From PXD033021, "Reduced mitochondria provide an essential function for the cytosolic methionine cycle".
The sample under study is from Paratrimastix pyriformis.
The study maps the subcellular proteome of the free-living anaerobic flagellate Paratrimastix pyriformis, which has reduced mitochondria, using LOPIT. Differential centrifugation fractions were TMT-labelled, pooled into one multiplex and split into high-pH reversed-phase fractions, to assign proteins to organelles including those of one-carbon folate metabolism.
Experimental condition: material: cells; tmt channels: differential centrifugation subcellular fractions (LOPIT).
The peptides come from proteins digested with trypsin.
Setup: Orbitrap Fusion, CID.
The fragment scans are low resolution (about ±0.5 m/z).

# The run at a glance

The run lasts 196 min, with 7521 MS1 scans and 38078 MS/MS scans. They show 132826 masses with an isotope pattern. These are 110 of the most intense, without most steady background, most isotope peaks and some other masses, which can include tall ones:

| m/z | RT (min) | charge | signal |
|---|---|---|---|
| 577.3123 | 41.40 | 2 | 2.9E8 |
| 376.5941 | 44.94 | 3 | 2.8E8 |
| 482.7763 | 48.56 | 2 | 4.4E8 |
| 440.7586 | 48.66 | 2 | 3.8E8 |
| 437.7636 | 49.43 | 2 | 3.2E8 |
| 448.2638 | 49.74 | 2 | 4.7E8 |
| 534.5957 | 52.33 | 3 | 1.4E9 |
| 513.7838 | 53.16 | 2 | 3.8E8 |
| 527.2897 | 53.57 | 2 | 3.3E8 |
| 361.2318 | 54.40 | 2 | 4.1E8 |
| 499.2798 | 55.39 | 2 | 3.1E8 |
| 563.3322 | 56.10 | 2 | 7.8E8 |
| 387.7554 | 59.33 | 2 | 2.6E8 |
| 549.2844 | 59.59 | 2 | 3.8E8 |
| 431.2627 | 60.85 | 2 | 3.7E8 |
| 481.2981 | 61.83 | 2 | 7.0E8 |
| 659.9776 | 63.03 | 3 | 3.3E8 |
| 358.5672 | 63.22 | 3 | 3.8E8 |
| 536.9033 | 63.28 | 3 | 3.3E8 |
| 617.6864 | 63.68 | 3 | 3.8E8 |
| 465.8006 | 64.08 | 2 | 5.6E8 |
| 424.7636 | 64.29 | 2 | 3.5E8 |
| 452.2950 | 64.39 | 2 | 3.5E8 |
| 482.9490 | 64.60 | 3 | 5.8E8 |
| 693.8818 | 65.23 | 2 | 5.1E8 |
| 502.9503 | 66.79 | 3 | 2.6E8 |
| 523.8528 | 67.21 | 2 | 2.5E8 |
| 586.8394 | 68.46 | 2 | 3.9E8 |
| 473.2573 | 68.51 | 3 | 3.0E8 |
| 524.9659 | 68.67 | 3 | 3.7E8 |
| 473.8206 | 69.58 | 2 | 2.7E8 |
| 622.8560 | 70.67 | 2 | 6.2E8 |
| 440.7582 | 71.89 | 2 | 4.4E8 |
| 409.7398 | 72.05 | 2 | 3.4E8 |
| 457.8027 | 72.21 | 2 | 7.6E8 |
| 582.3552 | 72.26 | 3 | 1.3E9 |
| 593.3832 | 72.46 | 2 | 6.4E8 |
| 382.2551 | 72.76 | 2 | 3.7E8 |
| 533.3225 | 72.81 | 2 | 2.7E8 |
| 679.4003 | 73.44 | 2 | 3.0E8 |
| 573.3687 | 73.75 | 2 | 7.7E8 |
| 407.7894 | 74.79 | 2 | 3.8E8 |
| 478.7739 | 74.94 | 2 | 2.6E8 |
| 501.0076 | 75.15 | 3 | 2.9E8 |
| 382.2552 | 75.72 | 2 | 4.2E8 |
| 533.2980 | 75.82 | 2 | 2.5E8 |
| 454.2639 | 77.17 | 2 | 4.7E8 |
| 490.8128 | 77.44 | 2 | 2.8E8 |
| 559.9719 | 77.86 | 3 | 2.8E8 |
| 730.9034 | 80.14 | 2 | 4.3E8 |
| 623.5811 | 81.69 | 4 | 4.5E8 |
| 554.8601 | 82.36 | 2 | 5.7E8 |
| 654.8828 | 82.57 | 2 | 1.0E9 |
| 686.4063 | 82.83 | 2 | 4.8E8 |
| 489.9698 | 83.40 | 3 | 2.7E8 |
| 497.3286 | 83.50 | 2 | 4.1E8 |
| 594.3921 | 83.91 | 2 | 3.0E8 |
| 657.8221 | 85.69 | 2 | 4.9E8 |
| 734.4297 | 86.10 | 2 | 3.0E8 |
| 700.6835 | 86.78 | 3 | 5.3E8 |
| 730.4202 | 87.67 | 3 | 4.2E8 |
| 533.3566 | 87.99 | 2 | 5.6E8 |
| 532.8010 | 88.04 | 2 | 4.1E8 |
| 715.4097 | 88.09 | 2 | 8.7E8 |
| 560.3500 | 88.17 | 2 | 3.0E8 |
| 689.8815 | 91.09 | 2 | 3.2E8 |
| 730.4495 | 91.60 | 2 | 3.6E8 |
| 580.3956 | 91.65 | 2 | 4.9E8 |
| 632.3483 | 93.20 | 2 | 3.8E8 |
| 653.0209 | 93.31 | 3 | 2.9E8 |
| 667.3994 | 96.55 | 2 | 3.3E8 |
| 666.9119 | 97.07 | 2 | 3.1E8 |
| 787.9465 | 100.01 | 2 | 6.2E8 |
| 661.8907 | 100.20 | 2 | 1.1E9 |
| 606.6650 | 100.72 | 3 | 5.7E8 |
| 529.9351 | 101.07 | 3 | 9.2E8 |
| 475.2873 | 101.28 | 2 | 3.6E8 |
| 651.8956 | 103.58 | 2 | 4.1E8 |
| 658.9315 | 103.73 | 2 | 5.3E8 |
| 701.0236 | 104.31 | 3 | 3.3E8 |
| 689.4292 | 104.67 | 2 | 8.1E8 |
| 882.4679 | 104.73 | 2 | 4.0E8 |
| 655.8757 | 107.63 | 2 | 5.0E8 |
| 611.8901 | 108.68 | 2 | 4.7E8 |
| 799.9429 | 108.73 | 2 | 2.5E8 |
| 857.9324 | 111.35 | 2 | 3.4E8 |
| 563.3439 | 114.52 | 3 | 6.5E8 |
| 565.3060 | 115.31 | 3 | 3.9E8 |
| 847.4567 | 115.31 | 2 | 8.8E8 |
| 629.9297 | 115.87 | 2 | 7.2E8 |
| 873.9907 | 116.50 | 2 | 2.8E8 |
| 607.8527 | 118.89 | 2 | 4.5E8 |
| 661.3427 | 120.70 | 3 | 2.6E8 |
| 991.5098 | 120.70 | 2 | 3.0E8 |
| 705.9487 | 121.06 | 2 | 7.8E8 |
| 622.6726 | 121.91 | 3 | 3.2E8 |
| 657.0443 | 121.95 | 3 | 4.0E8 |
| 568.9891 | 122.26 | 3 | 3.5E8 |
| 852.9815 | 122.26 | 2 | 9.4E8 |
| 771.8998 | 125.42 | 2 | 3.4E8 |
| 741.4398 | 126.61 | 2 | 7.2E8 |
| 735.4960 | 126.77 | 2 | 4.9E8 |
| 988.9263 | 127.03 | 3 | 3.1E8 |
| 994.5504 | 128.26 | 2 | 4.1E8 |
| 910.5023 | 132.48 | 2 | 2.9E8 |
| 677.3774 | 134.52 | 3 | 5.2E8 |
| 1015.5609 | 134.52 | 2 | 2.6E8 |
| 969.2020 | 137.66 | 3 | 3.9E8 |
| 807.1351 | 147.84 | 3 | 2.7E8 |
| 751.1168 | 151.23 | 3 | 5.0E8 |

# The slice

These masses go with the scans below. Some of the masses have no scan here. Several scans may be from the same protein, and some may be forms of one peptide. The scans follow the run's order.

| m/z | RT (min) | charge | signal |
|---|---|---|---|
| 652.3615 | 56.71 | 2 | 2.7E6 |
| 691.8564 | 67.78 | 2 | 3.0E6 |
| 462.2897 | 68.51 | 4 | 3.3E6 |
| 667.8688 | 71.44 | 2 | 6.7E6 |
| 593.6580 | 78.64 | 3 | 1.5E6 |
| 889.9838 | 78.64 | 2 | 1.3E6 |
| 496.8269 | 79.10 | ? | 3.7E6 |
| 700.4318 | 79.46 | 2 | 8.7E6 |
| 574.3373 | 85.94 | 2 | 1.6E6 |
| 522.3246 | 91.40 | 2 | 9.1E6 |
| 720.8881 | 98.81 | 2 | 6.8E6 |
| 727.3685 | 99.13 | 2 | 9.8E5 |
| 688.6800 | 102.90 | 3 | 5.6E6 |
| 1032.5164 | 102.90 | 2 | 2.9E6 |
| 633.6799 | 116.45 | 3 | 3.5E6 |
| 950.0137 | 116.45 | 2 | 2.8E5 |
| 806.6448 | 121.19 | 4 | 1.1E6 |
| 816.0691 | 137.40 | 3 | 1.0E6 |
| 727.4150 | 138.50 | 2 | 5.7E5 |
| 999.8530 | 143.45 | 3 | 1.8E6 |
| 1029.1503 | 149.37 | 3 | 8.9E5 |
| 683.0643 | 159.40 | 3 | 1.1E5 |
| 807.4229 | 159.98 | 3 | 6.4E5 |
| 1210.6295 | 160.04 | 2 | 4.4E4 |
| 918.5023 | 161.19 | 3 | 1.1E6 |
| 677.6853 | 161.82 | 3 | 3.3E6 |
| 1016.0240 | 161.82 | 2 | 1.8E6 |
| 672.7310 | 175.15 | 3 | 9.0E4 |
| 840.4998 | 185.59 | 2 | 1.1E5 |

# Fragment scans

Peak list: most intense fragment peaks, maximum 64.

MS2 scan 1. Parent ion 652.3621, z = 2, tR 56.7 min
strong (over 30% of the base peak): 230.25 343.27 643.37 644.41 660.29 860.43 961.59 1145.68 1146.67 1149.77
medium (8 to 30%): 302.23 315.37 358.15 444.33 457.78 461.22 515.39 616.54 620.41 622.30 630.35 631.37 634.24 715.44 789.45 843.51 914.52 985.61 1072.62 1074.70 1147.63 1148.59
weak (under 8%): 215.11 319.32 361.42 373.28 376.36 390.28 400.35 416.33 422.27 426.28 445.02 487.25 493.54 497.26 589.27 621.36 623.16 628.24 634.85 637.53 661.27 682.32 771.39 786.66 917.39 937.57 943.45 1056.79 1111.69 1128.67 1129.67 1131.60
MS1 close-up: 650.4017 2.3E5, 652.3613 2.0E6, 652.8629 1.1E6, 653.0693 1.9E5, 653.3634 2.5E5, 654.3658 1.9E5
Identified fragments: 319.32 y_3 +SGR | 390.28 y_4 +A | 461.22 y_5 +A | 589.27 y_6 +Q | 660.29 y_7 +A | 789.45 y_8 +E | 860.43 y_9 +A | 961.59 y_10 +T | 343.27 b_1 +[TMT6plex]-L | 444.33 b_2 +T | 515.39 b_3 +A | 715.44 b_5 +EA | 843.51 b_6 +Q | 914.52 b_7 +A | 985.61 b_8 +A | 1072.62 b_9 +S | 1129.67 b_10 +G | 215.11 y_2-NH3 | 302.23 y_3-NH3 | 373.28 y_4-NH3 | 771.39 y_8-H2O | 943.45 y_10-H2O | 426.28 b_2-H2O | 1111.69 b_10-H2O | 315.37 a_1 | 416.33 a_2 | 616.54 a_4 | 643.37 precursor-H2O++ | 661.27 y_7 iso1
Likeliest peptide: [TMT6plex]-LTAEAQAASGR (confident)
Protein: Phosphoenolpyruvate synthase (PAPYR_1266, A0ABQ8UWG6)

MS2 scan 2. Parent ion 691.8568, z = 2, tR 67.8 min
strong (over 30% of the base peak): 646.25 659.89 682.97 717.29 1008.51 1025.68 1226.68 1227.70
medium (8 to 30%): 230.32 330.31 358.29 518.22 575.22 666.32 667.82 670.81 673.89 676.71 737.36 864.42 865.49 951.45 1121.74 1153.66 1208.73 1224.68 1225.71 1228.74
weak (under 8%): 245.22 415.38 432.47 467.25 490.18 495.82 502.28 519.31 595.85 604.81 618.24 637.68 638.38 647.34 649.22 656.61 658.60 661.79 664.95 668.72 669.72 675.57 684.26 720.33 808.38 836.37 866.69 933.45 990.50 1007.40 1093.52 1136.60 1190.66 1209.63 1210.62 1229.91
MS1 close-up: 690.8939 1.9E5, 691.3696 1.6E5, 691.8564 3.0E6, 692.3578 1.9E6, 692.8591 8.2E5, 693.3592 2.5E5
Identified fragments: 432.47 y_4 | 666.32 y_6 +FS | 737.36 y_7 +A | 808.38 y_8 +A | 865.49 y_9 +G | 1025.68 y_10 +C[Carbamidomethyl] | 358.29 b_1 +[TMT6plex]-Q | 518.22 b_2 +C[Carbamidomethyl] | 575.22 b_3 +G | 646.25 b_4 +A | 717.29 b_5 +A | 864.42 b_6 +F | 951.45 b_7 +S | 1008.51 b_8 +G | 1121.74 b_9 +L | 1208.73 b_10 +S | 245.22 y_2-NH3 | 415.38 y_4-NH3 | 502.28 y_5-NH3 | 720.33 y_7-NH3 | 1007.40 y_10-H2O | 933.45 b_7-H2O | 990.50 b_8-H2O | 1190.66 b_10-H2O | 330.31 a_1 | 490.18 a_2 | 618.24 a_4 | 682.97 precursor-H2O++ | 647.34 b_4 iso1 | 1209.63 b_10 iso1
Likeliest peptide: [TMT6plex]-QC[Carbamidomethyl]GAAFSGLSR (confident)
Protein: RING-type E3 ubiquitin transferase (PAPYR_300, A0ABQ8UZ66)

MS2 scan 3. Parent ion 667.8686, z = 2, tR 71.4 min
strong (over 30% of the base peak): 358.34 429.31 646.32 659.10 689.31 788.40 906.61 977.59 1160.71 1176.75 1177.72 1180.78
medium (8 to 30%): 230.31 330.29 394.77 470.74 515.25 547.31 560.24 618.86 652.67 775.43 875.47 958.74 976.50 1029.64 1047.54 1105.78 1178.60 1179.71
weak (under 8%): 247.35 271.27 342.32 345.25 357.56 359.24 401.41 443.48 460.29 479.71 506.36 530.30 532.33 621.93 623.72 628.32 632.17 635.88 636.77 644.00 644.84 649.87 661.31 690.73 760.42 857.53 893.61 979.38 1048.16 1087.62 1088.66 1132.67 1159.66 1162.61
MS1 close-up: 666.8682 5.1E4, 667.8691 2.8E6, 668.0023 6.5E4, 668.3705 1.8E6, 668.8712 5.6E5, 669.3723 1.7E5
Identified fragments: 359.24 y_3 +AIR | 460.29 y_4 +T | 547.31 y_5 +S | 646.32 y_6 +V | 775.43 y_7 +E | 906.61 y_8 +M | 977.59 y_9 +A | 358.34 b_1 +[TMT6plex]-Q | 429.31 b_2 +A | 560.24 b_3 +M | 689.31 b_4 +E | 788.40 b_5 +V | 875.47 b_6 +S | 976.50 b_7 +T | 1047.54 b_8 +A | 1160.71 b_9 +I | 271.27 y_2-NH3 | 342.32 y_3-NH3 | 530.30 y_5-NH3 | 628.32 y_6-H2O | 857.53 b_6-H2O | 1029.64 b_8-H2O | 330.29 a_1 | 401.41 a_2 | 532.33 a_3 | 661.31 a_4 | 760.42 a_5 | 1132.67 a_9 | 659.10 precursor-H2O++
Likeliest peptide: [TMT6plex]-QAMEVSTAIR (confident)
Protein: Phosphoenolpyruvate synthase (PAPYR_1266, A0ABQ8UWG6)

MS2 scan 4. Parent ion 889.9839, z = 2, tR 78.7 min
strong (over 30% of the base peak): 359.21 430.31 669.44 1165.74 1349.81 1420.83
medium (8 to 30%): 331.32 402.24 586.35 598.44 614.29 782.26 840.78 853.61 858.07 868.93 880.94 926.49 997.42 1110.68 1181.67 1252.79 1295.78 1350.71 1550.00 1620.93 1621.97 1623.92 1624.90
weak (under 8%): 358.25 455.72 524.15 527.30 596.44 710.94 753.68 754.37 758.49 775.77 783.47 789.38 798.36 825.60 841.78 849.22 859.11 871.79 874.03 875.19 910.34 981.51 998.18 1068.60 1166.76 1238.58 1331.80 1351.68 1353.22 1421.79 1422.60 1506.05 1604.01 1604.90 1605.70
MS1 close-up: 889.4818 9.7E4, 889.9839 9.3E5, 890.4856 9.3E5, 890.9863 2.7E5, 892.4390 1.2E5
Identified fragments: 598.44 y_6 | 669.44 y_7 +A | 798.36 y_8 +E | 926.49 y_10 +GA | 997.42 y_11 +A | 1068.60 y_12 +A | 1165.74 y_13 +P | 1252.79 y_14 +S | 1349.81 y_15 +P | 1420.83 y_16 +A | 710.94 y_16++ | 359.21 b_1 +[TMT6plex]-E | 430.31 b_2 +A | 527.30 b_3 +P | 614.29 b_4 +S | 782.26 b_6 +PA | 853.61 b_7 +A | 981.51 b_9 +GA | 1110.68 b_10 +E | 1181.67 b_11 +A | 1238.58 b_12 +G | 1295.78 b_13 +G | 1506.05 b_15 +PL | 1604.90 b_16 +V | 1331.80 y_15-H2O | 596.44 b_4-H2O | 331.32 a_1 | 402.24 a_2 | 586.35 a_4 | 754.37 a_6 | 825.60 a_7 | 880.94 precursor-H2O++ | 1166.76 y_13 iso1 | 1350.71 y_15 iso1 | 1421.79 y_16 iso1
Likeliest peptide: [TMT6plex]-EAPSPAAGAEAGGPLVR (confident)
Protein: Phosphatidylinositol-3 (PAPYR_5526, A0ABQ8UHN8)

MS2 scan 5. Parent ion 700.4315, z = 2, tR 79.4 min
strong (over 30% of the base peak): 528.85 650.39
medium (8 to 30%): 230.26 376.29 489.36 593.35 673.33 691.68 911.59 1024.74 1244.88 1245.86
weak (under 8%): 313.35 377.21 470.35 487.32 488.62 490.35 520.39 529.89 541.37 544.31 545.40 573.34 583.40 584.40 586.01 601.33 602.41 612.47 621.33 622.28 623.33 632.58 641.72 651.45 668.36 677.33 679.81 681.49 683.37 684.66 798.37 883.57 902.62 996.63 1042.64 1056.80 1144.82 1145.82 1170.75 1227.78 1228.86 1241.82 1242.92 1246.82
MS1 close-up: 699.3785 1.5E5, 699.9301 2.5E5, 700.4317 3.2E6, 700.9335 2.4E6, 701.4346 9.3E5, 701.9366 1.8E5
Identified fragments: nothing assigned
Likeliest peptide: unidentified

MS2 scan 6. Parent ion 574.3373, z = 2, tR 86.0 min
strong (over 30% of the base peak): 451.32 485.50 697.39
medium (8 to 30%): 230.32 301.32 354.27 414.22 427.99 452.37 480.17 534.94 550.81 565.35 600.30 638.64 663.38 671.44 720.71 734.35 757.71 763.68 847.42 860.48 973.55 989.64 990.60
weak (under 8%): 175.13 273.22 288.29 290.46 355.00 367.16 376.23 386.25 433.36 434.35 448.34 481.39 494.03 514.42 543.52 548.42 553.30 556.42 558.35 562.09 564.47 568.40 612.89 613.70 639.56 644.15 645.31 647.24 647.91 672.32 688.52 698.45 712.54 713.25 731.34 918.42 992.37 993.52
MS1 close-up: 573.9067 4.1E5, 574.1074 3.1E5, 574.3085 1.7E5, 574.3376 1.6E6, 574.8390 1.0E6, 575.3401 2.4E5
Identified fragments: 175.13 y_1 +R | 288.29 y_2 +L | 451.32 y_3 +Y | 663.38 y_5 +PD | 734.35 y_6 +A | 847.42 y_7 +L | 301.32 b_1 +[TMT6plex]-A | 414.22 b_2 +L | 485.50 b_3 +A | 697.39 b_5 +PD | 860.48 b_6 +Y | 973.55 b_7 +L | 645.31 y_5-H2O | 564.47 b_4-H2O | 273.22 a_1 | 386.25 a_2 | 565.35 precursor-H2O++ | 452.37 y_3 iso1 | 698.45 b_5 iso1
Likeliest peptide: [TMT6plex]-ALAPDYLR (confident)
Protein: Phosphatidylinositol-3 (PAPYR_5526, A0ABQ8UHN8)

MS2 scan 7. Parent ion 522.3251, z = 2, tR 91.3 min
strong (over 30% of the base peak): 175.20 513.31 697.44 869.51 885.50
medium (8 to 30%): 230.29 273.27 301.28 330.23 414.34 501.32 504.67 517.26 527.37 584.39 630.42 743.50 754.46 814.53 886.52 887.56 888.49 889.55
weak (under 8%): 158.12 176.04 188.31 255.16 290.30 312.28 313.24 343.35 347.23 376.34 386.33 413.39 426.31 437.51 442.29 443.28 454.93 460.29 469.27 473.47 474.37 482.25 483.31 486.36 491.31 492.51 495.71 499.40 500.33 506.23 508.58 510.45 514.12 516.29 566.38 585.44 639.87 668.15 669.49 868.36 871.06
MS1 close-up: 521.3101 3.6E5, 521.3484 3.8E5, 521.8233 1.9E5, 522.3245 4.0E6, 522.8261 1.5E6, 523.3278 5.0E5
Identified fragments: 175.20 y_1 +R | 347.23 y_3 +GD | 460.29 y_4 +L | 517.26 y_5 +G | 630.42 y_6 +L | 743.50 y_7 +L | 301.28 b_1 +[TMT6plex]-A | 414.34 b_2 +L | 527.37 b_3 +L | 584.39 b_4 +G | 697.44 b_5 +L | 754.46 b_6 +G | 869.51 b_7 +D | 158.12 y_1-NH3 | 330.23 y_3-NH3 | 443.28 y_4-NH3 | 273.27 a_1 | 386.33 a_2 | 499.40 a_3 | 669.49 a_5 | 513.31 precursor-H2O++ | 585.44 b_4 iso1
Likeliest peptide: [TMT6plex]-ALLGLGDR (confident)
Protein: Phosphoenolpyruvate synthase (PAPYR_1266, A0ABQ8UWG6)

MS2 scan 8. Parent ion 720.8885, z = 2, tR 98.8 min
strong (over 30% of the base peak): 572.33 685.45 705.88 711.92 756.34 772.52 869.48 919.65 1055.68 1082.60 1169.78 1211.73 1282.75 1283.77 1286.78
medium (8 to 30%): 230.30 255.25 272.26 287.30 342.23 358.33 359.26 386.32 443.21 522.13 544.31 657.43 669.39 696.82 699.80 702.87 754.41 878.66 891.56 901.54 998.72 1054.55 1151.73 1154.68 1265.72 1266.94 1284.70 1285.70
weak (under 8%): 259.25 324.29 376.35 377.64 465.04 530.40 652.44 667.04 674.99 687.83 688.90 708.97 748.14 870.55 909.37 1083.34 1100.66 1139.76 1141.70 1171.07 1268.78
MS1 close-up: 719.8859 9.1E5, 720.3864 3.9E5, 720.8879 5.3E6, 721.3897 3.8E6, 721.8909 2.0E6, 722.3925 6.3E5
Identified fragments: 272.26 y_2 +PR | 359.26 y_3 +S | 669.39 y_5 +FY | 756.34 y_6 +S | 869.48 y_7 +I | 998.72 y_8 +E | 1055.68 y_9 +G | 1154.68 y_10 +V | 287.30 b_1 +[TMT6plex]-G | 386.32 b_2 +V | 443.21 b_3 +G | 572.33 b_4 +E | 685.45 b_5 +I | 772.52 b_6 +S | 919.65 b_7 +F | 1082.60 b_8 +Y | 1169.78 b_9 +S | 255.25 y_2-NH3 | 342.23 y_3-NH3 | 652.44 y_5-NH3 | 754.41 b_6-H2O | 901.54 b_7-H2O | 1151.73 b_9-H2O | 259.25 a_1 | 358.33 a_2 | 544.31 a_4 | 891.56 a_7 | 1141.70 a_9 | 711.92 precursor-H2O++ | 870.55 y_7 iso1
Likeliest peptide: [TMT6plex]-GVGEISFYSPR (confident)
Protein: Phosphoenolpyruvate synthase (PAPYR_1266, A0ABQ8UWG6)

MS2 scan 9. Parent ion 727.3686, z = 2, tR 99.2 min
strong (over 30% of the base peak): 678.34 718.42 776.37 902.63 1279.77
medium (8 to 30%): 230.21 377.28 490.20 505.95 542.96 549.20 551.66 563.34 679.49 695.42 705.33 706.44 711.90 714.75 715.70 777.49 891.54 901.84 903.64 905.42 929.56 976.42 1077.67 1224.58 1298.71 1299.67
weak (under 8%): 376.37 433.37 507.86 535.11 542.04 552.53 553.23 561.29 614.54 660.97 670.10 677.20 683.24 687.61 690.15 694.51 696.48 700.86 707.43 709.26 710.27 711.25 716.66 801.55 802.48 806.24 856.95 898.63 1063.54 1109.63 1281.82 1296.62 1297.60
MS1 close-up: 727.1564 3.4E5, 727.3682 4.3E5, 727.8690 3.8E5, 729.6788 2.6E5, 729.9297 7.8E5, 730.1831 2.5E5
Identified fragments: 549.20 y_5 | 776.37 y_7 +VQ | 891.54 y_8 +D | 1077.67 y_9 +W | 377.28 b_1 +[TMT6plex]-F | 563.34 b_2 +W | 678.34 b_3 +D | 905.42 b_5 +VQ | 976.42 b_6 +A | 1063.54 b_7 +S | 1279.77 b_9 +TD | 718.42 precursor-H2O++ | 679.49 b_3 iso1
Likeliest peptide: [TMT6plex]-FWDVQASTDR (confident)
Protein: Ubiquitin protein ligase (PAPYR_2653, A0ABQ8UQQ8)

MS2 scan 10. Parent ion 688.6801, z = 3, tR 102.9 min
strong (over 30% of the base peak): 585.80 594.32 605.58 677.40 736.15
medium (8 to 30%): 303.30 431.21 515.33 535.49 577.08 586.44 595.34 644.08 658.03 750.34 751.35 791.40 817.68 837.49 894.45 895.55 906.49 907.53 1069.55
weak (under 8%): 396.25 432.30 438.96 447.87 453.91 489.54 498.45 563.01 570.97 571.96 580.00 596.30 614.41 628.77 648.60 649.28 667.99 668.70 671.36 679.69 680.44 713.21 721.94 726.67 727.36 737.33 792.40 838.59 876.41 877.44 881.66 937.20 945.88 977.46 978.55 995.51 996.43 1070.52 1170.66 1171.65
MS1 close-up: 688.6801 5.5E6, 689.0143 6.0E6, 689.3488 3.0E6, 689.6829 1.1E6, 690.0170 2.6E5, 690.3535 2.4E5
Identified fragments: 303.30 y_2 +QR | 431.21 y_3 +Q | 594.32 y_4 +Y | 750.34 y_6 +GV | 837.49 y_7 +S | 894.45 y_8 +G | 447.87 y_8++ | 995.51 y_9 +T | 498.45 y_9++ | 580.00 y_10++ +Y | 515.33 b_3 +[TMT6plex]-DAV | 791.40 b_5 +YL | 906.49 b_6 +D | 1069.55 b_7 +Y | 535.49 b_7++ | 1170.66 b_8 +T | 585.80 b_8++ | 614.41 b_9++ +G | 658.03 b_10++ +S | 736.15 b_12++ +GV | 817.68 b_13++ +Y | 876.41 y_8-H2O | 977.46 y_9-H2O | 577.08 b_8-H2O++ | 605.58 b_9-H2O++ | 677.40 b_11-H2O++ | 432.30 y_3 iso1 | 595.34 y_4 iso1 | 751.35 y_6 iso1 | 838.59 y_7 iso1 | 895.55 y_8 iso1 | 907.53 b_6 iso1 | 996.43 y_9 iso1 | 1171.65 b_8 iso1
Likeliest peptide: [TMT6plex]-DAVYLDYTGSGVYQQR (confident)
Protein: Molybdenum cofactor sulfurase (PAPYR_1951, A0ABQ8USH1)

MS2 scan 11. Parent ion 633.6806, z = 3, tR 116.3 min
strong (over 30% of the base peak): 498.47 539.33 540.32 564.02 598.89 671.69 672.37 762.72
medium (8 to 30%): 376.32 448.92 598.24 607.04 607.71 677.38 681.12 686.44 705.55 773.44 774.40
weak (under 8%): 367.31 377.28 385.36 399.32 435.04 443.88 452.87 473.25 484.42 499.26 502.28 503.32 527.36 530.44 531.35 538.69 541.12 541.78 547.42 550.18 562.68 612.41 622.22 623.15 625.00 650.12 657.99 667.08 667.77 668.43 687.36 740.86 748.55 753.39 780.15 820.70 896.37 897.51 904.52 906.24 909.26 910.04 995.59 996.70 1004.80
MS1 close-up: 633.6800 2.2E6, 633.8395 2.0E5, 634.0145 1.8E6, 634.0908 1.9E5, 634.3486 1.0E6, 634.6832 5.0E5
Identified fragments: 376.32 y_1 +K[TMT6plex] | 539.33 y_2 +Y | 686.44 y_3 +F | 773.44 y_4 +S | 904.52 y_5 +M | 502.28 y_6++ +V | 367.31 b_1 +[TMT6plex]-H | 896.37 b_6 | 448.92 b_6++ | 995.59 b_7 +V | 498.47 b_7++ | 564.02 b_8++ +M | 607.71 b_9++ +S | 681.12 b_10++ +F | 762.72 b_11++ +Y | 598.24 b_9-H2O++ | 377.28 y_1 iso1 | 540.32 y_2 iso1 | 687.36 y_3 iso1 | 774.40 y_4 iso1 | 996.70 b_7 iso1
Likeliest peptide: [TMT6plex]-HPADFVVMSFYK[TMT6plex] (confident)
Protein: Molybdenum cofactor sulfurase (PAPYR_1951, A0ABQ8USH1)

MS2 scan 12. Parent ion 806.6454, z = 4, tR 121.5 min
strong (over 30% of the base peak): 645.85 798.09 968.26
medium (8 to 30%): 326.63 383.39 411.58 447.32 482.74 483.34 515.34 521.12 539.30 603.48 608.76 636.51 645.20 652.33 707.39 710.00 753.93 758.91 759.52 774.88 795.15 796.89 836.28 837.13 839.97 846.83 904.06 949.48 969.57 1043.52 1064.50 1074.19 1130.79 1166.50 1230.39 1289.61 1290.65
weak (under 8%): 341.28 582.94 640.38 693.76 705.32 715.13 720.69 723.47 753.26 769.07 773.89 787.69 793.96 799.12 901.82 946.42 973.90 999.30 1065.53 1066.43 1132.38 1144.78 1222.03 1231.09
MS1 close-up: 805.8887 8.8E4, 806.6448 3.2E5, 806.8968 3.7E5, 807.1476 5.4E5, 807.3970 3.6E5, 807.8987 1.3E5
Identified fragments: 521.12 y_3 +C[Carbamidomethyl]WR | 707.39 y_4 +W | 836.28 y_5 +E | 949.48 y_6 +I | 1064.50 y_7 +D | 1289.61 y_9 +PQ | 795.15 y_12++ +GNQ | 1074.19 y_16++ | 1130.79 y_17++ +I | 1166.50 y_18++ +A | 1230.39 y_20++ +GA | 515.34 b_3 +[TMT6plex]-TLA | 652.33 b_4 +H | 326.63 b_4++ | 383.39 b_5++ +L | 447.32 b_7++ +GA | 482.74 b_8++ +A | 539.30 b_9++ +I | 846.83 b_14++ | 968.26 b_16++ +NQ | 645.85 b_16+++ | 796.89 b_20+++ | 839.97 b_21+++ +E | 946.42 b_8-H2O | 904.06 b_15++ or y_22+++ | 837.13 y_5 iso1 | 1065.53 y_7 iso1 | 1290.65 y_9 iso1
Likeliest peptide: [TMT6plex]-TLAHLGAAIEEHYGNQPQDIEWC[Carbamidomethyl]WR (confident)
Protein: Phosphoenolpyruvate synthase (PAPYR_1266, A0ABQ8UWG6)

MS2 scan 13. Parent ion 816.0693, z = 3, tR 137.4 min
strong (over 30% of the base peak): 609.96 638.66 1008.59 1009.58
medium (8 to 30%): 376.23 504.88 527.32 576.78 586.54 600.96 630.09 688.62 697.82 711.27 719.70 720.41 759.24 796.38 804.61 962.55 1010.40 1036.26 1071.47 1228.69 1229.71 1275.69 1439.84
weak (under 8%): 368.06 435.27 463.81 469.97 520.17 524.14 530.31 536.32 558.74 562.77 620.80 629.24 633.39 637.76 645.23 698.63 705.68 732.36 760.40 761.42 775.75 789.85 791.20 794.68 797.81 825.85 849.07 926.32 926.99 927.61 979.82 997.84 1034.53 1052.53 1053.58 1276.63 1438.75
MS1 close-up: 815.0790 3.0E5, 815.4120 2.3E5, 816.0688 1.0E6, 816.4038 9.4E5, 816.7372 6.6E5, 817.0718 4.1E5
Identified fragments: 435.27 y_3 +FLR | 796.38 y_6 +PTY | 1008.59 y_8 +PD | 504.88 y_8++ | 586.54 y_9++ +Y | 1228.69 y_10 +G | 688.62 y_11++ +F | 530.31 b_3 +[TMT6plex]-TAQ | 645.23 b_4 +D | 759.24 b_6 +GG | 1071.47 b_9 +PTN | 609.96 b_10++ +F | 1275.69 b_11 +G | 638.66 b_11++ | 1438.75 b_12 +Y | 719.70 b_12++ | 825.85 b_14++ +PD | 600.96 b_10-H2O++ | 1009.58 y_8 iso1 | 1229.71 y_10 iso1 | 1276.63 b_11 iso1 | 1439.84 b_12 iso1
Likeliest peptide: [TMT6plex]-TAQDGGPTNFGYPDPTYFLR (fairly confident)
Protein: RING-type E3 ubiquitin transferase (PAPYR_300, A0ABQ8UZ66)

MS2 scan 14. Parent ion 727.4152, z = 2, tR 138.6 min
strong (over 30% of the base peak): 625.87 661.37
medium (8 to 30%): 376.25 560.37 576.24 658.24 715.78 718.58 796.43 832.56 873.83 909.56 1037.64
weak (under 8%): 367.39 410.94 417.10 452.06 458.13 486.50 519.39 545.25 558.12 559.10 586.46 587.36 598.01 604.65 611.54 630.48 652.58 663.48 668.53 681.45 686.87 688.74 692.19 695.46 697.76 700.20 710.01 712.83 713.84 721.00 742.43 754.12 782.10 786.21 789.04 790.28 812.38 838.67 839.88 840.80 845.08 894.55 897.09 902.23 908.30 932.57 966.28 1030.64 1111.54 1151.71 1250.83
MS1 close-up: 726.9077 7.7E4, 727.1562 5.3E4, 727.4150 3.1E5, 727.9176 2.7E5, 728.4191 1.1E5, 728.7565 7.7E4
Identified fragments: 417.10 y_4 | 545.25 y_6 +GA | 658.24 y_7 +L | 1111.54 y_11 | 458.13 b_2 +[TMT6plex]-ID | 668.53 b_4 +PL | 796.43 b_5 +Q | 909.56 b_6 +L | 1037.64 b_8 +GA | 1151.71 b_9 +N | 1250.83 b_10 +V | 718.58 precursor-H2O++
Likeliest peptide: [TMT6plex]-IDPLQLGANVAN (confident)
Protein: RING-type E3 ubiquitin transferase (PAPYR_300, A0ABQ8UZ66)

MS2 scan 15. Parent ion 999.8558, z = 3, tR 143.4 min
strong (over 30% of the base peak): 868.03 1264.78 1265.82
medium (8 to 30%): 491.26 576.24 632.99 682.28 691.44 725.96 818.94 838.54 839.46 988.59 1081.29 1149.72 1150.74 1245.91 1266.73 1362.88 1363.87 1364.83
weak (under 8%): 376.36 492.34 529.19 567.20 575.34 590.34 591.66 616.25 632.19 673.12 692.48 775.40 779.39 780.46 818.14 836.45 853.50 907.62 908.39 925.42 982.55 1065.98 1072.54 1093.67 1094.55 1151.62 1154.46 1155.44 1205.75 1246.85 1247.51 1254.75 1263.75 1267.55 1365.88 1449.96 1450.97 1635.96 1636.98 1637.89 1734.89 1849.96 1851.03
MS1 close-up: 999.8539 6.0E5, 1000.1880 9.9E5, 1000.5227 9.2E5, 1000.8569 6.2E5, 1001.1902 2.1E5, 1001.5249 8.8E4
Identified fragments: 376.36 y_1 +K[TMT6plex] | 491.26 y_2 +D | 590.34 y_3 +V | 691.44 y_4 +T | 838.54 y_5 +F | 1149.72 y_8 +PDV | 1264.78 y_9 +D | 632.99 y_9++ | 1363.87 y_10 +V | 1635.96 y_13 +SGQ | 1734.89 y_14 +V | 616.25 b_4 | 779.39 b_5 +Y | 836.45 b_6 +G | 907.62 b_7 +A | 1093.67 b_9 +GE | 1150.74 b_10 +G | 576.24 b_10++ | 1263.75 b_11 +L | 1362.88 b_12 +V | 682.28 b_12++ | 1449.96 b_13 +S | 818.14 b_15++ +GQ | 673.12 b_12-H2O++ | 492.34 y_2 iso1 | 692.48 y_4 iso1 | 1151.62 b_10 iso1 | 1265.82 y_9 iso1 | 1364.83 y_10 iso1 | 1450.97 b_13 iso1 | 1636.98 y_13 iso1
Likeliest peptide: [TMT6plex]-IDASYGAGEGLVSGQVDPDVFTVDK[TMT6plex] (confident)
Protein: Phosphoenolpyruvate synthase (PAPYR_1266, A0ABQ8UWG6)

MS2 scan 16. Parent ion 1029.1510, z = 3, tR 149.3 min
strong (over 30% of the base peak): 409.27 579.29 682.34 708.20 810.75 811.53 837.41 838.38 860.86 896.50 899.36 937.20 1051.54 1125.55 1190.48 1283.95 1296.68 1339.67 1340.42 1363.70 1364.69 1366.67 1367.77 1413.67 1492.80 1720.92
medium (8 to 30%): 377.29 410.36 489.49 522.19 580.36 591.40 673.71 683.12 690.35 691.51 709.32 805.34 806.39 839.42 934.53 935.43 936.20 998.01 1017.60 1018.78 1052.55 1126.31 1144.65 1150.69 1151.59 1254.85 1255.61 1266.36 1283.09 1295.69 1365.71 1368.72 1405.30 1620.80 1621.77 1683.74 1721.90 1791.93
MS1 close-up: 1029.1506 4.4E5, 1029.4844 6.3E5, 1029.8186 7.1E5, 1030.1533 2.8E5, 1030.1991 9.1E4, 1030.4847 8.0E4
Identified fragments: 409.27 y_3 +FSR | 522.19 y_4 +L | 579.29 y_5 +G | 708.20 y_6 +E | 837.41 y_7 +E | 1051.54 y_9 +DV | 1295.69 y_11 +DE | 1366.67 y_12 +A | 377.29 b_1 +[TMT6plex]-F | 591.40 b_3 +VD | 805.34 b_5 +VD | 934.53 b_6 +E | 1150.69 b_8 +SE | 1363.70 b_10 +NV | 1620.80 b_12 +QE | 810.75 b_12++ | 860.86 b_13++ +V | 690.35 b_4 or y_6-H2O | 410.36 y_3 iso1 | 580.36 y_5 iso1 | 709.32 y_6 iso1 | 838.38 y_7 iso1 | 935.43 b_6 iso1 | 1052.55 y_9 iso1 | 1621.77 b_12 iso1
Likeliest peptide: [TMT6plex]-FVDVDESENVQEVADEDVEEGLFSR (confident)
Protein: RING-type E3 ubiquitin transferase (PAPYR_300, A0ABQ8UZ66)

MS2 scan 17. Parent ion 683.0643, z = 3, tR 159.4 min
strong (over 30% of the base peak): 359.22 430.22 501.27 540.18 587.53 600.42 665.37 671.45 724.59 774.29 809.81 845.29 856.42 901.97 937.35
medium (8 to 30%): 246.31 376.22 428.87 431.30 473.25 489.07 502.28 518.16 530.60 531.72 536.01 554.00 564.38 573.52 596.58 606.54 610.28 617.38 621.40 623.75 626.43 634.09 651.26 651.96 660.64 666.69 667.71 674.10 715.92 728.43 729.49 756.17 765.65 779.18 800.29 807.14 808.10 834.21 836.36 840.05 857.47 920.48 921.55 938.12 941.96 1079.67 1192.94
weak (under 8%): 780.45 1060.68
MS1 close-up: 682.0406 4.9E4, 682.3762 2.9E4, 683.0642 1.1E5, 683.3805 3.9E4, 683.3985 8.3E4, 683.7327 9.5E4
Identified fragments: 359.22 y_3 +LAR | 430.22 y_4 +A | 501.27 y_5 +A | 600.42 y_6 +V | 728.43 y_7 +Q | 856.42 y_8 +Q | 428.87 y_8++ | 536.01 y_10++ +TL | 564.38 y_11++ +G | 920.48 b_6 | 540.18 b_8++ +GT | 596.58 b_9++ +L | 660.64 b_10++ +Q | 724.59 b_11++ +Q | 774.29 b_12++ +V | 809.81 b_13++ +A | 845.29 b_14++ +A | 901.97 b_15++ +L | 937.35 b_16++ +A | 1060.68 b_8-H2O | 587.53 b_9-H2O++ | 431.30 y_4 iso1 | 502.28 y_5 iso1 | 729.49 y_7 iso1 | 857.47 y_8 iso1
Likeliest peptide: [TMT6plex]-LVDYSLGTLQQVAALAR (confident)
Protein: Ubiquitin protein ligase (PAPYR_2653, A0ABQ8UQQ8)

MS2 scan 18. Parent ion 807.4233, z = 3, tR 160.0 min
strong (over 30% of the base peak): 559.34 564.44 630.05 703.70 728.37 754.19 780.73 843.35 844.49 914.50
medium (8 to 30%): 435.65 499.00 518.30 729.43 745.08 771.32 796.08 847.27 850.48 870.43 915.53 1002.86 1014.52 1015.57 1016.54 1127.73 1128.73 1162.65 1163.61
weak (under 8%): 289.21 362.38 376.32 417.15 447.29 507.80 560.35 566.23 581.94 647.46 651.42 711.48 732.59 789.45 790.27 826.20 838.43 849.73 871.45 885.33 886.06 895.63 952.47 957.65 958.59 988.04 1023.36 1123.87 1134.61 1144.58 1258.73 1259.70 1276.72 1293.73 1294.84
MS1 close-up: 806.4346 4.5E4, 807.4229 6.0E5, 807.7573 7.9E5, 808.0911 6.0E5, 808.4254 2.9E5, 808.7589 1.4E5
Identified fragments: 289.21 y_2 +NR | 417.15 y_3 +Q | 518.30 y_4 +T | 728.37 y_6 +PL | 843.35 y_7 +D | 914.50 y_8 +A | 1015.57 y_9 +T | 1162.65 y_10 +F | 581.94 y_10++ | 1293.73 y_11 +M | 647.46 y_11++ | 732.59 y_13++ +GI | 559.34 b_3 +[TMT6plex]-MVV | 771.32 b_5 +PD | 870.43 b_6 +V | 957.65 b_7 +S | 1014.52 b_8 +G | 1127.73 b_9 +I | 564.44 b_9++ | 1258.73 b_10 +M | 630.05 b_10++ | 754.19 b_12++ +FT | 789.45 b_13++ +A | 847.27 b_14++ +D | 895.63 b_15++ +P | 1002.86 b_17++ +LT | 711.48 y_6-NH3 | 1144.58 y_10-H2O | 745.08 b_12-H2O++ | 780.73 b_13-H2O++ | 703.70 b_11++ or y_12++ | 560.35 b_3 iso1 | 729.43 y_6 iso1 | 844.49 y_7 iso1 | 871.45 b_6 iso1 | 915.53 y_8 iso1 | 958.59 b_7 iso1 | 1016.54 y_9 iso1 | 1128.73 b_9 iso1 | 1163.61 y_10 iso1 | 1294.84 y_11 iso1
Likeliest peptide: [TMT6plex]-MVVPDVSGIMFTADPLTQNR (confident)
Protein: Phosphoenolpyruvate synthase (PAPYR_1266, A0ABQ8UWG6)

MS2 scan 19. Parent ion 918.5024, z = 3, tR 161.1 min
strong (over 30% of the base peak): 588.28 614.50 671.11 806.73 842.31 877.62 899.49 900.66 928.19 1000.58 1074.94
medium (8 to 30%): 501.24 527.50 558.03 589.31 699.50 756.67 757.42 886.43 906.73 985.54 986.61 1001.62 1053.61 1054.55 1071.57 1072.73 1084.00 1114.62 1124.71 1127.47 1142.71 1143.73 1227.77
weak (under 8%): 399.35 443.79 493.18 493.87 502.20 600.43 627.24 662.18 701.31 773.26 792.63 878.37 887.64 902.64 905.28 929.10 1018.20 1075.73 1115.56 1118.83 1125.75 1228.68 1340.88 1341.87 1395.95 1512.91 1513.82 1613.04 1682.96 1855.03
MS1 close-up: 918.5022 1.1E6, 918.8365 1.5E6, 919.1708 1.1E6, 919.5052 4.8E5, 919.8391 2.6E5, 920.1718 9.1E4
Identified fragments: 588.28 y_6 | 701.31 y_7 +L | 899.49 y_9 +PT | 1000.58 y_10 +T | 1071.57 y_11 +A | 1142.71 y_12 +A | 773.26 b_6 | 886.43 b_7 +I | 443.79 b_7++ | 985.54 b_8 +V | 1114.62 b_9 +E | 558.03 b_9++ | 1227.77 b_10 +I | 614.50 b_10++ | 1340.88 b_11 +L | 671.11 b_11++ | 1512.91 b_13 +GD | 756.67 b_13++ | 806.73 b_14++ +V | 1682.96 b_15 +A | 842.31 b_15++ | 877.62 b_16++ +A | 1855.03 b_17 +T | 928.19 b_17++ | 1084.00 b_20++ +PTL | 1053.61 y_11-H2O | 1018.20 b_19-H2O++ | 501.24 y_5 or b_3 | 1127.47 y_23++ or b_21++ | 589.31 y_6 iso1 | 900.66 y_9 iso1 | 1001.62 y_10 iso1 | 1115.56 b_9 iso1 | 1143.73 y_12 iso1 | 1228.68 b_10 iso1 | 1341.87 b_11 iso1 | 1513.82 b_13 iso1
Likeliest peptide: [TMT6plex]-VDGTNGIVEILGDVAATPTLSPSAAR (confident)
Protein: Phosphoenolpyruvate synthase (PAPYR_1266, A0ABQ8UWG6)

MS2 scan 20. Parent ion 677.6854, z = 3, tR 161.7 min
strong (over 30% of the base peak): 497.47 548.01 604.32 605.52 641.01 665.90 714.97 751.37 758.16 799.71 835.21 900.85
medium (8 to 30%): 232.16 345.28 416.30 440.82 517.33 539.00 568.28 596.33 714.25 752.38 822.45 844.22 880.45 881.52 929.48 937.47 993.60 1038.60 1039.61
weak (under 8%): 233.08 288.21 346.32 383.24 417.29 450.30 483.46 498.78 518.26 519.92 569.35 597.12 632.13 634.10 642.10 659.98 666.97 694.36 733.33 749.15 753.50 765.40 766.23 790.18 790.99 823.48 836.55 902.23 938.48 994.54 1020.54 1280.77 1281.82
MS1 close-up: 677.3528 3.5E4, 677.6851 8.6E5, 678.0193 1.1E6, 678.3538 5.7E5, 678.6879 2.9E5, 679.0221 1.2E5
Identified fragments: 232.16 y_2 +GR | 345.28 y_3 +L | 416.30 y_4 +A | 517.33 y_5 +T | 604.32 y_6 +S | 751.37 y_7 +F | 822.45 y_8 +A | 937.47 y_9 +D | 1038.60 y_10 +T | 519.92 y_10++ | 634.10 y_12++ +DI | 450.30 b_2 +[TMT6plex]-GY | 694.36 b_4 +PF | 765.40 b_5 +A | 880.45 b_6 +D | 440.82 b_6++ | 993.60 b_7 +I | 497.47 b_7++ | 548.01 b_8++ +T | 1280.77 b_10 +DA | 641.01 b_10++ | 714.25 b_11++ +F | 758.16 b_12++ +S | 844.22 b_14++ +TA | 900.85 b_15++ +L | 733.33 y_7-H2O | 1020.54 y_10-H2O | 539.00 b_8-H2O++ | 596.33 b_9-H2O++ | 799.71 b_13-H2O++ | 835.21 b_14-H2O++ | 417.29 y_4 iso1 | 518.26 y_5 iso1 | 752.38 y_7 iso1 | 766.23 b_5 iso1 | 823.48 y_8 iso1 | 881.52 b_6 iso1 | 938.48 y_9 iso1 | 1039.61 y_10 iso1 | 1281.82 b_10 iso1
Likeliest peptide: [TMT6plex]-GYPFADITDAFSTALGR (confident)
Protein: Phosphoenolpyruvate synthase (PAPYR_1266, A0ABQ8UWG6)

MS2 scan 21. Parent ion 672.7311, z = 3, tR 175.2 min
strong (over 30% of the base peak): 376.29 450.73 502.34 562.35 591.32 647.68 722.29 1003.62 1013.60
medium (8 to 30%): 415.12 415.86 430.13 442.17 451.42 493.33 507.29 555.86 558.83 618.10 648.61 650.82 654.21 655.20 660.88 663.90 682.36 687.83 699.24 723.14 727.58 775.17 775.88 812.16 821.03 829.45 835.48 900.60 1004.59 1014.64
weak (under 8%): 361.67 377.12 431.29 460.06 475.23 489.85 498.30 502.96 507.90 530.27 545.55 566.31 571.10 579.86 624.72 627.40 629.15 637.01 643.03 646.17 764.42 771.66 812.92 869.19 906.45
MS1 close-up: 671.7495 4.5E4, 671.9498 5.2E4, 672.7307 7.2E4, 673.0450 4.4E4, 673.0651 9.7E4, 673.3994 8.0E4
Identified fragments: 376.29 y_1 +K[TMT6plex] | 562.35 y_2 +W | 722.29 y_3 +C[Carbamidomethyl] | 361.67 y_3++ | 835.48 y_4 +L | 906.45 y_5 +A | 1003.62 y_6 +P | 502.34 y_6++ | 558.83 y_7++ +L | 682.36 b_4 | 829.45 b_5 +F | 900.60 b_6 +A | 450.73 b_6++ | 1013.60 b_7 +L | 507.29 b_7++ | 555.86 b_8++ +P | 591.32 b_9++ +A | 647.68 b_10++ +L | 821.03 b_12++ +C[Carbamidomethyl]W | 498.30 b_7-H2O++ | 812.16 b_12-H2O++ | 377.12 y_1 iso1 | 723.14 y_3 iso1 | 1004.59 y_6 iso1 | 1014.64 b_7 iso1
Likeliest peptide: [TMT6plex]-LPLEFALPALC[Carbamidomethyl]WK[TMT6plex] (confident)
Protein: Ubiquitin protein ligase (PAPYR_2653, A0ABQ8UQQ8)

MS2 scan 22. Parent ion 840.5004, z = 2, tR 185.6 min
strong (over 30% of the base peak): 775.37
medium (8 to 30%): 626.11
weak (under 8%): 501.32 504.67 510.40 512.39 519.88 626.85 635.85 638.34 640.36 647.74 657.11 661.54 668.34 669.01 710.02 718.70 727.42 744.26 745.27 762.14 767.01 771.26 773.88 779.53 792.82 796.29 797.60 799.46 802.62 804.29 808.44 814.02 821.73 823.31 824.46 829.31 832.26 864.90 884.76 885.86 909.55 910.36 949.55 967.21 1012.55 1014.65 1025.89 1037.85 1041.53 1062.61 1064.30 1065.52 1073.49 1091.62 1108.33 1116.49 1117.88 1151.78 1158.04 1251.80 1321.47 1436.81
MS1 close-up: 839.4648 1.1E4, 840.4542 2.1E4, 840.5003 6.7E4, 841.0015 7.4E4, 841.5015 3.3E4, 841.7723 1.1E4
Relative to scan 14, the neutral mass is about 226.17 Da heavier. Shared peaks include scan 14's b_5, b_6 and b_9.
Identified fragments: 1012.55 y_10 | 796.29 b_5 | 909.55 b_6 +L | 1151.78 b_9 +GAN | 779.53 b_5-NH3 | 626.11 y_6-NH3 or b_10++ | 910.36 b_6 iso1
Likeliest peptide: [TMT6plex]-IDPLQLGANVANIL (leaning)
Protein: RING-type E3 ubiquitin transferase (PAPYR_300, A0ABQ8UZ66), if the peptide is right

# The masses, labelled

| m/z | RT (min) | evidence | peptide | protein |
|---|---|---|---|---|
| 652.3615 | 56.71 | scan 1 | [TMT6plex]-LTAEAQAASGR | Phosphoenolpyruvate synthase (A0ABQ8UWG6) |
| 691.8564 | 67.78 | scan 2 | [TMT6plex]-QC[Carbamidomethyl]GAAFSGLSR | RING-type E3 ubiquitin transferase (A0ABQ8UZ66) |
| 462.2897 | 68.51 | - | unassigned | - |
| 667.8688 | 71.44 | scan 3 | [TMT6plex]-QAMEVSTAIR | Phosphoenolpyruvate synthase (A0ABQ8UWG6) |
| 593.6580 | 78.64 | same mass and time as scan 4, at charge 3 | [TMT6plex]-EAPSPAAGAEAGGPLVR | Phosphatidylinositol-3 (A0ABQ8UHN8) |
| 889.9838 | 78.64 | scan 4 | [TMT6plex]-EAPSPAAGAEAGGPLVR | Phosphatidylinositol-3 (A0ABQ8UHN8) |
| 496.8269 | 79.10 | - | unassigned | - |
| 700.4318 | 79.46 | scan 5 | unassigned | - |
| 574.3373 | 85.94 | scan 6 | [TMT6plex]-ALAPDYLR | Phosphatidylinositol-3 (A0ABQ8UHN8) |
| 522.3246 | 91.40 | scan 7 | [TMT6plex]-ALLGLGDR | Phosphoenolpyruvate synthase (A0ABQ8UWG6) |
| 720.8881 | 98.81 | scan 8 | [TMT6plex]-GVGEISFYSPR | Phosphoenolpyruvate synthase (A0ABQ8UWG6) |
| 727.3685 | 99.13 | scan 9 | [TMT6plex]-FWDVQASTDR | Ubiquitin protein ligase (A0ABQ8UQQ8) |
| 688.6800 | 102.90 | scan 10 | [TMT6plex]-DAVYLDYTGSGVYQQR | Molybdenum cofactor sulfurase (A0ABQ8USH1) |
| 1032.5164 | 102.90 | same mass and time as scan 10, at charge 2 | [TMT6plex]-DAVYLDYTGSGVYQQR | Molybdenum cofactor sulfurase (A0ABQ8USH1) |
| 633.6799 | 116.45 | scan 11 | [TMT6plex]-HPADFVVMSFYK[TMT6plex] | Molybdenum cofactor sulfurase (A0ABQ8USH1) |
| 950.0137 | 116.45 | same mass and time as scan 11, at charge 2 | [TMT6plex]-HPADFVVMSFYK[TMT6plex] | Molybdenum cofactor sulfurase (A0ABQ8USH1) |
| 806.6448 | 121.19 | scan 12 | [TMT6plex]-TLAHLGAAIEEHYGNQPQDIEWC[Carbamidomethyl]WR | Phosphoenolpyruvate synthase (A0ABQ8UWG6) |
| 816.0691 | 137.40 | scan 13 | [TMT6plex]-TAQDGGPTNFGYPDPTYFLR | RING-type E3 ubiquitin transferase (A0ABQ8UZ66) |
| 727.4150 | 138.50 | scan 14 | [TMT6plex]-IDPLQLGANVAN | RING-type E3 ubiquitin transferase (A0ABQ8UZ66) |
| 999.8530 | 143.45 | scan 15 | [TMT6plex]-IDASYGAGEGLVSGQVDPDVFTVDK[TMT6plex] | Phosphoenolpyruvate synthase (A0ABQ8UWG6) |
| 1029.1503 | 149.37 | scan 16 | [TMT6plex]-FVDVDESENVQEVADEDVEEGLFSR | RING-type E3 ubiquitin transferase (A0ABQ8UZ66) |
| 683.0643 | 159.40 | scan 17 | [TMT6plex]-LVDYSLGTLQQVAALAR | Ubiquitin protein ligase (A0ABQ8UQQ8) |
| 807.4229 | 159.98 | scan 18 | [TMT6plex]-MVVPDVSGIMFTADPLTQNR | Phosphoenolpyruvate synthase (A0ABQ8UWG6) |
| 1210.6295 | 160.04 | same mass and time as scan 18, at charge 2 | [TMT6plex]-MVVPDVSGIMFTADPLTQNR | Phosphoenolpyruvate synthase (A0ABQ8UWG6) |
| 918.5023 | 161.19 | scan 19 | [TMT6plex]-VDGTNGIVEILGDVAATPTLSPSAAR | Phosphoenolpyruvate synthase (A0ABQ8UWG6) |
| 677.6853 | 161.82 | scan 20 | [TMT6plex]-GYPFADITDAFSTALGR | Phosphoenolpyruvate synthase (A0ABQ8UWG6) |
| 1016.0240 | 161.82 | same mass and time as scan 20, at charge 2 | [TMT6plex]-GYPFADITDAFSTALGR | Phosphoenolpyruvate synthase (A0ABQ8UWG6) |
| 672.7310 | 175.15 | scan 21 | [TMT6plex]-LPLEFALPALC[Carbamidomethyl]WK[TMT6plex] | Ubiquitin protein ligase (A0ABQ8UQQ8) |
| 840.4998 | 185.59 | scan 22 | [TMT6plex]-IDPLQLGANVANIL (uncertain) | RING-type E3 ubiquitin transferase (A0ABQ8UZ66), if the peptide is right |

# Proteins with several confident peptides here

- Scans 1, 3, 7, 8, 12, 15, 18, 19 and 20: 9 peptides of Phosphoenolpyruvate synthase (PAPYR_1266, A0ABQ8UWG6). These scans cover residues 69-78, 185-204, 209-233, 280-304, 412-428, 671-681, 748-758, 814-821 and 999-1024 of its 1680 residues.
- Scans 2, 13, 14 and 16: 4 peptides of RING-type E3 ubiquitin transferase (PAPYR_300, A0ABQ8UZ66). These scans cover residues 240-259, 290-314, 389-399 and 760-771 of its 1088 residues. Scan 22 may belong here too.
- Scans 4 and 6: 2 peptides of Phosphatidylinositol-3 (PAPYR_5526, A0ABQ8UHN8). These scans cover residues 451-458 and 578-594 of its 937 residues.
- Scans 9, 17 and 21: 3 peptides of Ubiquitin protein ligase (PAPYR_2653, A0ABQ8UQQ8). These scans cover residues 7725-7741, 8019-8028 and 8466-8478 of its 8791 residues.
- Scans 10 and 11: 2 peptides of Molybdenum cofactor sulfurase (PAPYR_1951, A0ABQ8USH1). These scans cover residues 95-110 and 350-361 of its 598 residues.